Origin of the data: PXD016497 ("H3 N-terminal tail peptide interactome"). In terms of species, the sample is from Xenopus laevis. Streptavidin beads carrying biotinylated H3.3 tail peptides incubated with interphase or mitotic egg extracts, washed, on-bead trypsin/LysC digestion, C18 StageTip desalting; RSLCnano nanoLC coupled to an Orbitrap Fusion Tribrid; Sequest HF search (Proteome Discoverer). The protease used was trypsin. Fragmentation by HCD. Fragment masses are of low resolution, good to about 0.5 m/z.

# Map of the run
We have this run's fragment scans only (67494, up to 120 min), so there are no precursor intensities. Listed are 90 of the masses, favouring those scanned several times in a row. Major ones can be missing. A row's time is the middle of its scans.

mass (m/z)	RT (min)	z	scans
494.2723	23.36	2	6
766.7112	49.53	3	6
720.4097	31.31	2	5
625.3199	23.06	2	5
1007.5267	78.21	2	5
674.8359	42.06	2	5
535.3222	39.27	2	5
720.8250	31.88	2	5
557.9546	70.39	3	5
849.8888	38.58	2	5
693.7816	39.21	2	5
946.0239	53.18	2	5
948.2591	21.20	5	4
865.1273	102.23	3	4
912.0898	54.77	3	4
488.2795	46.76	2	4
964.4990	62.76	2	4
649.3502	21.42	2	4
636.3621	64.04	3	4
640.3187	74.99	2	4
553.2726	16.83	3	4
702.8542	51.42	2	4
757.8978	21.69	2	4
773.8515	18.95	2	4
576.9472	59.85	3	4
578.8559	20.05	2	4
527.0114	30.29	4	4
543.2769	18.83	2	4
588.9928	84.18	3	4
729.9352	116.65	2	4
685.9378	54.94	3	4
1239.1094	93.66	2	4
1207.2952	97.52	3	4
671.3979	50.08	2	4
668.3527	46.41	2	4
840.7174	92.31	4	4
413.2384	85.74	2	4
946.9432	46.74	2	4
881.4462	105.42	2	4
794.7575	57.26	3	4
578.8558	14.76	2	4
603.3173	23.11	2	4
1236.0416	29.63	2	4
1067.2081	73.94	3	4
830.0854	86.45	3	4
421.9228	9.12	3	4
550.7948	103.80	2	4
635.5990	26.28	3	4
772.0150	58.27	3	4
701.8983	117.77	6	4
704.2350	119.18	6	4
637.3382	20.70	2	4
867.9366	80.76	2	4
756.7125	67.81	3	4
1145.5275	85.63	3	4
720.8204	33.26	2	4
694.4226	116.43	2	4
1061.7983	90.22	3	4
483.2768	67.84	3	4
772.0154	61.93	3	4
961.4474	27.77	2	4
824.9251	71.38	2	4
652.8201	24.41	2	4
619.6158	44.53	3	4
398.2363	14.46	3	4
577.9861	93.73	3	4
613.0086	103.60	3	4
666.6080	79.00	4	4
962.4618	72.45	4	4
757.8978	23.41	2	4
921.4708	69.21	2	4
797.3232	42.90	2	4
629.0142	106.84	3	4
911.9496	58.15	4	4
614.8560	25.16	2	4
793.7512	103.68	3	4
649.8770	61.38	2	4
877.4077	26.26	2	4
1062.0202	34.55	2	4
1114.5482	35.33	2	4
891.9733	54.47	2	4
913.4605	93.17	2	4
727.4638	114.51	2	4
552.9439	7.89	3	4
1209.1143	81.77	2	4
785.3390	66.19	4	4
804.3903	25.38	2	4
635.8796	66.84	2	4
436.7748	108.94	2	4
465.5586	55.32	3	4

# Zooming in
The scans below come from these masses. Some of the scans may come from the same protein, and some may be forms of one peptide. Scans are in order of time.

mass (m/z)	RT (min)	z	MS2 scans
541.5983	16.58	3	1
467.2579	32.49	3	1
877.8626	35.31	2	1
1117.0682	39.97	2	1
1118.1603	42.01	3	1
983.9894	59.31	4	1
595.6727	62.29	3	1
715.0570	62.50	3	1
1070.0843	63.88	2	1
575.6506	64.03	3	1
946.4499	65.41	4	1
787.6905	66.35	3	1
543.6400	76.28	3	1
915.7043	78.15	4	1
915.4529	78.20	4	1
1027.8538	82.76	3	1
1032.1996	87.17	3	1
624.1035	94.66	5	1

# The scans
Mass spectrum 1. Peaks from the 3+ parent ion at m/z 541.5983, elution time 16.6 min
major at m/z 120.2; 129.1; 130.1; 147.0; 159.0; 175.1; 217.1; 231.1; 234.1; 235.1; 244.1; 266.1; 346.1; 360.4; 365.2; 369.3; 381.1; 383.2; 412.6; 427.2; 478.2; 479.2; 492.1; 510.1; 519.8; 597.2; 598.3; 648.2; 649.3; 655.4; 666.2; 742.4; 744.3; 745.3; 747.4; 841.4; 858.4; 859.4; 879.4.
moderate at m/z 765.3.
Peaks accounted for: y1 +K 147.0 | y2 +S 234.1 | y3 +F 381.1 | y4 +E 510.1 | y5 +S 597.2 | y6 +F 744.3 | y7 +N 858.4 | y8^2 +V 479.2 | b2 +KH 266.1 | b4 +PD 478.2 | b6 +TS 666.2 | b7 +V 765.3 | b7^2 383.2 | b8 +N 879.4 | y1-H2O 129.1 | b3-NH3 346.1 | b6-H2O 648.2 | immonium F 120.2 | y5 M+1 598.3 | b6-H2O M+1 649.3 | y6 M+1 745.3 | y7 M+1 859.4
Best match: KHPDTSVNFSEFSK (99%)

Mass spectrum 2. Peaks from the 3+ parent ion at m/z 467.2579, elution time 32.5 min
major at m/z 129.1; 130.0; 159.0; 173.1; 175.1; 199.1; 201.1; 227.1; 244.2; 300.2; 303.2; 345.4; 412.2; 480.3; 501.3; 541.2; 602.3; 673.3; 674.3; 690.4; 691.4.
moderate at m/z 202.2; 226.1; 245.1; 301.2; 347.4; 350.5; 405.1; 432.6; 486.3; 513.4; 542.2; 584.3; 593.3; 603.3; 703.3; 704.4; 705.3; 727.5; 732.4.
Peaks accounted for: y2 +PK 244.2 | y3 +T 345.4 | y3^2 173.1 | y5 +EQ 602.3 | y6 +A 673.3 | b5 541.2 | b6 +W 727.5 | y1-H2O 129.1 | y2-H2O 226.1 | y2-NH3 227.1 | y5-H2O 584.3 | a5 513.4 | immonium W 159.0
Best match: KLGELWAEQTPK (80%)

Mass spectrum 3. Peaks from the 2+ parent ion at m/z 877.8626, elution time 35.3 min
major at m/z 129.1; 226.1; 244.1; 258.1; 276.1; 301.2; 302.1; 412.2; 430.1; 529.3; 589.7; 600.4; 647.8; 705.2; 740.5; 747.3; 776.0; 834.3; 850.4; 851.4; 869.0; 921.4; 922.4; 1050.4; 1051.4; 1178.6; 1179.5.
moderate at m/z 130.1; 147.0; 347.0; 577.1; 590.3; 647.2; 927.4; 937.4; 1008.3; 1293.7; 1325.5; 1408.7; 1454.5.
Peaks accounted for: y1 +K 147.0 | y7 834.3 | y8 +C 937.4 | y9 +I 1050.4 | y12 +EDN 1408.7 | b4 347.0 | b7 +EDN 705.2 | b9 +IC 921.4 | y1-H2O 129.1 | precursor-H2O^2 869.0 | b9 M+1 922.4 | y9 M+1 1051.4
Best match: EGCGEDNICNSNMQLK (65%)

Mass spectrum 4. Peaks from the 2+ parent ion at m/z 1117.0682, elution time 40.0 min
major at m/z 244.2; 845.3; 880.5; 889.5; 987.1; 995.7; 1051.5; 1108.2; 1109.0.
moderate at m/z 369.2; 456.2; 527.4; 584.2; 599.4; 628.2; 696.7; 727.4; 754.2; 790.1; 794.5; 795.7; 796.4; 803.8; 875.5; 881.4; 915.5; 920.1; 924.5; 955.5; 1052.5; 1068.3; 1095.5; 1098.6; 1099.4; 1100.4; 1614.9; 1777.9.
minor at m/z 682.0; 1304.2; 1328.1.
Peaks accounted for: y2 +PK 244.2 | y4 +PD 456.2 | y5 +A 527.4 | y7 +VT 727.4 | b5 584.2 | b7 +PD 796.4 | b12^2 696.7 | b16 1777.9 | b16^2 889.5 | b18^2 +PD 995.7 | b14-H2O^2 794.5 | b16-H2O^2 880.5 | precursor-H2O^2 1108.2
Best match: QLVSRPDVVEMHDVTAPDPK (90%)

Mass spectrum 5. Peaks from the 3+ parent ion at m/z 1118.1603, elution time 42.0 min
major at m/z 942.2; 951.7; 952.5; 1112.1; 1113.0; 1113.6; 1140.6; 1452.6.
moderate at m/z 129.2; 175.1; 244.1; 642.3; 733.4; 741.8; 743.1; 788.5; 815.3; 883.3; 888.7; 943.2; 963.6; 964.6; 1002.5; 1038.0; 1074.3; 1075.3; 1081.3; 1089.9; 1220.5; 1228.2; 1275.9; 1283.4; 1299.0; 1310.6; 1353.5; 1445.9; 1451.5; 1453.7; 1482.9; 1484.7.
Peaks accounted for: y1 +R 175.1 | y7 733.4 | y9 +TE 963.6 | y16^2 883.3 | y17^2 +H 951.7 | b13 1451.5 | b16^2 +HTS 888.7 | b18^2 +QV 1002.5 | b23^2 1310.6 | y25^3 or b9-NH3 942.2 | b10 or y19^2 1074.3 | precursor-H2O^3 1112.1
Best match: (+42.01)-AETADGSREDMMDHTSQVRDDTEISSTAVR (90%)

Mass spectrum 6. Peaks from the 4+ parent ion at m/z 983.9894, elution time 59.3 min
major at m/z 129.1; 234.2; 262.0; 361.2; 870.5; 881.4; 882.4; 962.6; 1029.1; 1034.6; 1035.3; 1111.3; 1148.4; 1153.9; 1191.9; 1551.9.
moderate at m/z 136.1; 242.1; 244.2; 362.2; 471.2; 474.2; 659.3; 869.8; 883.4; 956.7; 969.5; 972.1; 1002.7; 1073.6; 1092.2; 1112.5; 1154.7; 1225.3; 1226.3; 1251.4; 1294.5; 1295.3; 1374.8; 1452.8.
Peaks accounted for: y8 881.4 | y11 +EIK 1251.4 | y15^2 869.8 | y23^2 1294.5 | y29^3 1034.6 | y31^3 +GD 1092.2 | y32^3 +G 1111.3 | y33^3 +Q 1153.9 | b2 +NF 262.0 | b3 +V 361.2 | b4 +I 474.2 | b6 +QG 659.3 | b2-H2O 244.2 | a2 234.2 | y17^2 or y27-H2O^3 962.6 | b3 M+1 362.2 | y8 M+1 882.4
Best match: NFVIQGGDPTGTGTGGESFWGKPFKDEIKPNLSHTGR with an M+1 precursor (80%) / NFVIQGGDPTGTGTGGESFWGKPFKDEIKPN(+0.98)LSHTGR (10%)
The extra dalton could be deamidation or an isotope peak.

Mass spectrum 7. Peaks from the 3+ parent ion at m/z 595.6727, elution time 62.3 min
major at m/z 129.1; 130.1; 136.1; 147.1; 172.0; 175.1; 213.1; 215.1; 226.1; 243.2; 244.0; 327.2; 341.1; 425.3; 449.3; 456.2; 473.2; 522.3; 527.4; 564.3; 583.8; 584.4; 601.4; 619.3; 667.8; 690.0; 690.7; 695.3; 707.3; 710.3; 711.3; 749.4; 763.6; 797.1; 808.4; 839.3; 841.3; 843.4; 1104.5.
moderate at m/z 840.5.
Peaks accounted for: y1 +K 147.1 | y4 +DFI 522.3 | y5 +P 619.3 | y9 1104.5 | y10^2 +P 601.4 | b3 +RGI 327.2 | b4 +E 456.2 | b5 +K 584.4 | b6^2 +P 341.1 | b9^2 +PFQ 527.4 | b10^2 +L 583.8 | b12^2 +PD 690.0 | b13^2 +F 763.6 | y2-NH3 243.2 | y7-NH3 843.4 | a1 or y1-H2O 129.1
Best match: RGIEKPPFQLPDFIK (99%)

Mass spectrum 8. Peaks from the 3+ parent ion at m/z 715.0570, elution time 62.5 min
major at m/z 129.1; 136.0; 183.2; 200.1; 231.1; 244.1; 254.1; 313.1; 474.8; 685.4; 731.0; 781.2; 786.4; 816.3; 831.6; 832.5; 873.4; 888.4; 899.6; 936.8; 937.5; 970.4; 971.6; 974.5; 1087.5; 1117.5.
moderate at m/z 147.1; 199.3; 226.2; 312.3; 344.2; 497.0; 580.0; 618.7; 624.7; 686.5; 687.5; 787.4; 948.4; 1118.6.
Peaks accounted for: y8 948.4 | y8^2 474.8 | y10^2 +PL 580.0 | y14^2 781.2 | y15^2 +T 831.6 | y16^2 +I 888.4 | y17^3 +P 624.7 | a3 244.1 | b3-H2O or y2-H2O 254.1 | y17^2 or b18^2 936.8
Best match: GTLPITTSITPLMSSTNRPR (90%)

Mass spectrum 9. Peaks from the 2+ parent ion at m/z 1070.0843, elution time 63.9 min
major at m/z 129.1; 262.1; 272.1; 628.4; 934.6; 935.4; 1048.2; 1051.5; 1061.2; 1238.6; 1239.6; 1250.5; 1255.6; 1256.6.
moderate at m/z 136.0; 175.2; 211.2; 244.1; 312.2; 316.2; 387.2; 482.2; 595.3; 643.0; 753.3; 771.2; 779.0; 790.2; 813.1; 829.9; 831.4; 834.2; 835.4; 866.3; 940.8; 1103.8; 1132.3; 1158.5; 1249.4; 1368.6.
Peaks accounted for: y1 +R 175.2 | y10 1158.5 | y11 +P 1255.6 | y11^2 628.4 | y12 +I 1368.6 | y14^2 +TS 779.0 | y15^2 +T 829.9 | b5 482.2 | b8 +TTS 771.2 | y11-NH3 1238.6 | b8-H2O 753.3 | b9-H2O 866.3 | a3 244.1 | y2 or b3 272.1 | y17^2 or b18^2 934.6 | precursor-H2O^2 1061.2 | y11-NH3 M+1 1239.6 | y11 M+1 1256.6
Best match: GTIPITTSIPPLMSSTNRPR (99%)

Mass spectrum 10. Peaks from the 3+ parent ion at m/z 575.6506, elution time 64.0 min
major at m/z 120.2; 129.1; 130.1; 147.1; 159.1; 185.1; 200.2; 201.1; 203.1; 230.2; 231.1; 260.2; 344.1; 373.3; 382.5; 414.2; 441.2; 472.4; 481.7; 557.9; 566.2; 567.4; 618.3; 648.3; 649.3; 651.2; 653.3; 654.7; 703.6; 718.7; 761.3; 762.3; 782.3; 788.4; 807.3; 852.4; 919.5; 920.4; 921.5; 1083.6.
Peaks accounted for: y1 +K 147.1 | y2 +L 260.2 | y3 +I 373.3 | y4 +V 472.4 | y10 1083.6 | y14^2 718.7 | b2 +GT 159.1 | y1-H2O 129.1 | y7-NH3 782.3 | b13-H2O^2 618.3
Best match: GTMSAGHNVADLVVILK (90%)

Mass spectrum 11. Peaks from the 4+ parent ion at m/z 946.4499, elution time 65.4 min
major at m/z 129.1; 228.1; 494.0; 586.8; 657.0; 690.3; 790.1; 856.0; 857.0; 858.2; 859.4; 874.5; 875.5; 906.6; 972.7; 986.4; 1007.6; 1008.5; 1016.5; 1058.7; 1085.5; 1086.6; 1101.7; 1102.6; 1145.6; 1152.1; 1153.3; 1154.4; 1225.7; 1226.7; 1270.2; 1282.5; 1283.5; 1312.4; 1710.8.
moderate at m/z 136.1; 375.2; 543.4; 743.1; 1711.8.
Peaks accounted for: y3 +TVR 375.2 | y6 +AED 690.3 | y8 +AI 874.5 | y10 +AA 1016.5 | y11 +E 1145.6 | y12 +H 1282.5 | y14^2 +TT 743.1 | y16 +PE 1710.8 | y16^2 856.0 | y17^2 +T 906.6 | y19^2 +AM 1007.6 | y21^2 +ST 1101.7 | y22^2 +T 1152.1 | y23^2 +F 1225.7 | b2 +LN 228.1 | b10 986.4 | b10^2 494.0 | b11 +V 1085.5 | b11^2 543.4 | b12^2 +S 586.8 | b16^2 790.1 | immonium Y 136.1 | b11 M+1 1086.6 | y16 M+1 1711.8
Best match: LNAAHYSTGAVSASFTSTAMTPETTHEAAAIAEDTVR with an M+3 precursor (98%)

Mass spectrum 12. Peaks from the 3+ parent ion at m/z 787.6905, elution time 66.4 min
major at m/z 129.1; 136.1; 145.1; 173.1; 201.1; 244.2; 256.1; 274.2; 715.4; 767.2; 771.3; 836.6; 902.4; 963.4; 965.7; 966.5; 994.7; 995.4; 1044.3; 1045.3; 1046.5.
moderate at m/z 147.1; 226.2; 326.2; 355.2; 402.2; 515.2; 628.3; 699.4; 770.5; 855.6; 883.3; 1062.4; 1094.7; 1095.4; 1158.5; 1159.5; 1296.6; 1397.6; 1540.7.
Peaks accounted for: y7 767.2 | y9 +YD 1045.3 | y10 +I 1158.5 | y14 1540.7 | y14^2 771.3 | y15^2 +M 836.6 | y18^2 +GAM 965.7 | y19^2 +G 994.7 | y20^2 +V 1044.3 | y21^2 +T 1094.7 | b2 +TA 173.1 | b3 +T 274.2 | b3-H2O 256.1 | b4-H2O 355.2 | a2 145.1 | a5 402.2 | b6^2 or y2-H2O 244.2 | immonium Y 136.1
Best match: TATVGGAMMGSTHIYDMATAMSR with an M+1 precursor (90%)

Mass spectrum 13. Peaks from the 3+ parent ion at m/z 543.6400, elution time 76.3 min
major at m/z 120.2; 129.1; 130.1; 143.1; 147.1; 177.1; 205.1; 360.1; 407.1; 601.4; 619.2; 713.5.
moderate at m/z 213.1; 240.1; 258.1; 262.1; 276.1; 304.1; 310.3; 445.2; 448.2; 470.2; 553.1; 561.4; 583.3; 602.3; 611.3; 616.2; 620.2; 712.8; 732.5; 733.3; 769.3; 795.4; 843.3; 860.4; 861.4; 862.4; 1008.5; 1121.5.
Against scan 7, this peptide measures about 156.10 Da lighter. The peaks in common include that scan's y1, y5 and y10^2.
Peaks accounted for: y1 +K 147.1 | y3 +FI 407.1 | y5 +PD 619.2 | y5^2 310.3 | y6 +L 732.5 | y7 +Q 860.4 | y9^2 +PF 553.1 | y10^2 +P 601.4 | b7 769.3 | y1-H2O 129.1 | a2 143.1 | immonium F 120.2 | y5 M+1 620.2
Best match: GIEKPPFQLPDFIK (99%)

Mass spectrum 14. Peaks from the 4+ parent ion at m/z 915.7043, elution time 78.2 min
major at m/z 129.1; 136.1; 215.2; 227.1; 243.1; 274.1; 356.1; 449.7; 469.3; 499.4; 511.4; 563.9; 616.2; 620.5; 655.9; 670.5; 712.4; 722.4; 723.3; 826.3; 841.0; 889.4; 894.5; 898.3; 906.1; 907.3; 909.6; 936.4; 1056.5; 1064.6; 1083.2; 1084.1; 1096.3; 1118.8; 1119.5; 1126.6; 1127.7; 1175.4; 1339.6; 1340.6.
Peaks accounted for: y11 1339.6 | y11^2 670.5 | y18^2 1083.2 | y18^3 722.4 | y19^2 +A 1118.8 | y20^2 +L 1175.4 | b6 616.2 | b9 +PQG 898.3 | b9^2 449.7 | b10^2 +V 499.4 | b11 +E 1126.6 | b11^2 563.9 | b12^2 +I 620.5 | b13^2 +A 655.9 | b14^2 +L 712.4 | b31^3 1119.5 | y7-NH3 936.4 | b5-H2O 469.3 | a1 129.1 | immonium Y 136.1 | b11 M+1 1127.7 | y11 M+1 1340.6
Best match: RGTATEPQGVEIALAPEELELDPSAMTQKYEER with an M+1 precursor (90%)

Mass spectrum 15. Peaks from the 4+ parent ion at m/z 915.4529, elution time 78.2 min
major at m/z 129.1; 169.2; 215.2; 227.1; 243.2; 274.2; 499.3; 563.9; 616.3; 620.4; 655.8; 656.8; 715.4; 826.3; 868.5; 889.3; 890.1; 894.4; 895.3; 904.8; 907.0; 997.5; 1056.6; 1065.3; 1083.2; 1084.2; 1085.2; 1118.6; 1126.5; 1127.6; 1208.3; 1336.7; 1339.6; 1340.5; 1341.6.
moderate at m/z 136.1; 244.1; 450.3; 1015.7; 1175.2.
Peaks accounted for: y11 1339.6 | y18^2 1083.2 | y19^2 +A 1118.6 | y20^2 +L 1175.2 | b6 616.3 | b10 997.5 | b10^2 499.3 | b11 +E 1126.5 | b11^2 563.9 | b12^2 +I 620.4 | b13^2 +A 655.8 | a1 129.1 | immonium Y 136.1 | y11 M+1 1340.5
Best match: RGTATEPQGVEIALAPEELELDPSAMTQKYEER (90%)

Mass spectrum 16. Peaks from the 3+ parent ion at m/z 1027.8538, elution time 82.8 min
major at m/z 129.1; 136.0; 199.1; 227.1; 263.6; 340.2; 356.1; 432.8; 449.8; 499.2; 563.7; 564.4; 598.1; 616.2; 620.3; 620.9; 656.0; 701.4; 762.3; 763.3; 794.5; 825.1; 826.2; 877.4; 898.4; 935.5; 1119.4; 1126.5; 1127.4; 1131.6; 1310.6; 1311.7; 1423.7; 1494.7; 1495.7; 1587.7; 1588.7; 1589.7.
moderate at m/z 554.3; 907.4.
Compared with scan 15, this peptide measures about 577.24 Da lighter. The peaks in common include scan 15's b6, b10^2, b11, b11^2, b12^2 and b13^2. Moved by the same mass, divided by the ion's charge: scan 15's y11 to 762.3 (y7 here), y18^2 to 794.5 (y14^2 here).
Peaks accounted for: y7 762.3 | y8 +D 877.4 | y10 +EL 1119.4 | y14 1587.7 | y14^2 794.5 | b6 616.2 | b9 +PQG 898.4 | b9^2 449.8 | b10^2 +V 499.2 | b11 +E 1126.5 | b11^2 563.7 | b12^2 +I 620.3 | b13 +A 1310.6 | b13^2 656.0 | b14 +L 1423.7 | b15 +A 1494.7 | a1 or y1-H2O 129.1 | y7 M+1 763.3 | b11 M+1 1127.4 | b13 M+1 1311.7 | b15 M+1 1495.7 | y14 M+1 1588.7
Best match: RGTATEPQGVEIALAPEELELDPSAMTQK (90%)

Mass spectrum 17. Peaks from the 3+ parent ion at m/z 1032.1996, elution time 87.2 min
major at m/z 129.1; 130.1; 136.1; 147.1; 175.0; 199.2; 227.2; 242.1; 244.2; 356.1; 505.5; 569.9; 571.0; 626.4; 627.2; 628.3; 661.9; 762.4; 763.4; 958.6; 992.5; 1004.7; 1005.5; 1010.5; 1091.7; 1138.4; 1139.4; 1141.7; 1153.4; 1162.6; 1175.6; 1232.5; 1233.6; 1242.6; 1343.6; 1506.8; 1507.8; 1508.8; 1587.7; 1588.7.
Peaks accounted for: y1 +K 147.1 | y7 762.4 | y11 1232.5 | y14 +PEE 1587.7 | b6 628.3 | b10^2 505.5 | b11 +E 1138.4 | b11^2 569.9 | b12^2 +I 626.4 | b13^2 +A 661.9 | b15 +LA 1506.8 | b10-NH3 992.5 | a1 or y1-H2O 129.1 | y23^2 or b12-H2O 1233.6 | b11 M+1 1139.4 | b15 M+1 1507.8
Best match: RGIATEPQGVEIALAPEELELDPSAMTQK with an M+1 precursor (90%)

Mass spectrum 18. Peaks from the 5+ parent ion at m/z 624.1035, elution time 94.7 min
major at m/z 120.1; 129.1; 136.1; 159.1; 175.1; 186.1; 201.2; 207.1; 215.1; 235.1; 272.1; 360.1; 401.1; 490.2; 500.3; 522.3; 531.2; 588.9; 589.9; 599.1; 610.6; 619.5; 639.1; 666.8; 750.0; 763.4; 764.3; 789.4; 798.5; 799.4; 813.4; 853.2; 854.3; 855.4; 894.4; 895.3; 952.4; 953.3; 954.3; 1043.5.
Peaks accounted for: y1 +R 175.1 | y2 +P 272.1 | y4 +AF 490.2 | y7 +CEM 853.2 | y8 +V 952.4 | y13^2 798.5 | y3-H2O 401.1 | y6 or y12^2 750.0 | immonium F 120.1 | y8 M+1 953.3
Best match: MGPNAGFRPFVPHIPFDFHVCEMAFPR (90%)

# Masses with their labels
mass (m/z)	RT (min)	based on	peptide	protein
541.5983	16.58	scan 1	KHPDTSVNFSEFSK	High mobility group protein B2 (A0A974DX93)
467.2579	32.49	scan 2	KLGELWAEQTPK (uncertain)	High mobility group protein B2 (A0A974DX93), if the peptide is right
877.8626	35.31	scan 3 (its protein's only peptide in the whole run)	EGCGEDNICNSNMQLK (uncertain)	itga6.L, if the peptide is right (rests on one peptide)
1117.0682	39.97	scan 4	QLVSRPDVVEMHDVTAPDPK	sf3b2.S
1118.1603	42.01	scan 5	(+42.01)-AETADGSREDMMDHTSQVRDDTEISSTAVR	sf3b2.S
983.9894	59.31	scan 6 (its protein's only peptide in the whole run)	NFVIQGGDPTGTGTGGESFWGKPFKDEIKPNLSHTGR with an M+1 precursor (uncertain)	ppil2.S (rests on one peptide)
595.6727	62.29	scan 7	RGIEKPPFQLPDFIK	sf3b2.S
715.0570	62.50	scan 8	GTLPITTSITPLMSSTNRPR	a variant or close relative of sf3b2.S
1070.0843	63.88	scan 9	GTIPITTSIPPLMSSTNRPR	sf3b2.S
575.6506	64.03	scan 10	GTMSAGHNVADLVVILK	ilf2.S
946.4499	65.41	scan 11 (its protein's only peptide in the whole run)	LNAAHYSTGAVSASFTSTAMTPETTHEAAAIAEDTVR with an M+3 precursor	ppil2.S (rests on one peptide)
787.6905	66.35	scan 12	TATVGGAMMGSTHIYDMATAMSR with an M+1 precursor	sf3b2.S
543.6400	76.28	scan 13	GIEKPPFQLPDFIK	sf3b2.S
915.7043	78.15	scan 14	RGTATEPQGVEIALAPEELELDPSAMTQKYEER with an M+1 precursor	sf3b2.S
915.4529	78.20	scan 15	RGTATEPQGVEIALAPEELELDPSAMTQKYEER	sf3b2.S
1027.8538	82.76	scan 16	RGTATEPQGVEIALAPEELELDPSAMTQK	sf3b2.S
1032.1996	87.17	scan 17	RGIATEPQGVEIALAPEELELDPSAMTQK with an M+1 precursor	a variant or close relative of sf3b2.S
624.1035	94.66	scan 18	MGPNAGFRPFVPHIPFDFHVCEMAFPR	ilf2.S

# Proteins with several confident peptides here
- Scans 4, 5, 7, 8, 9, 12, 13, 14, 15, 16 and 17: 10 peptides of Splicing factor 3B subunit 2 isoform X1 (sf3b2.S, A0A8J0V556) or of its close relatives.
- Scans 6 and 11: 2 peptides of RING-type E3 ubiquitin-protein ligase PPIL2 (ppil2.S, Q7ZTM1). These scans cover residues 236-272 and 327-363 of its 521 residues.
- Scans 10 and 18: 2 peptides of Interleukin enhancer-binding factor 2 homolog isoform X1 (ilf2.S, A0A8J0TQU3). These scans cover residues 21-47 and 115-131 of its 393 residues.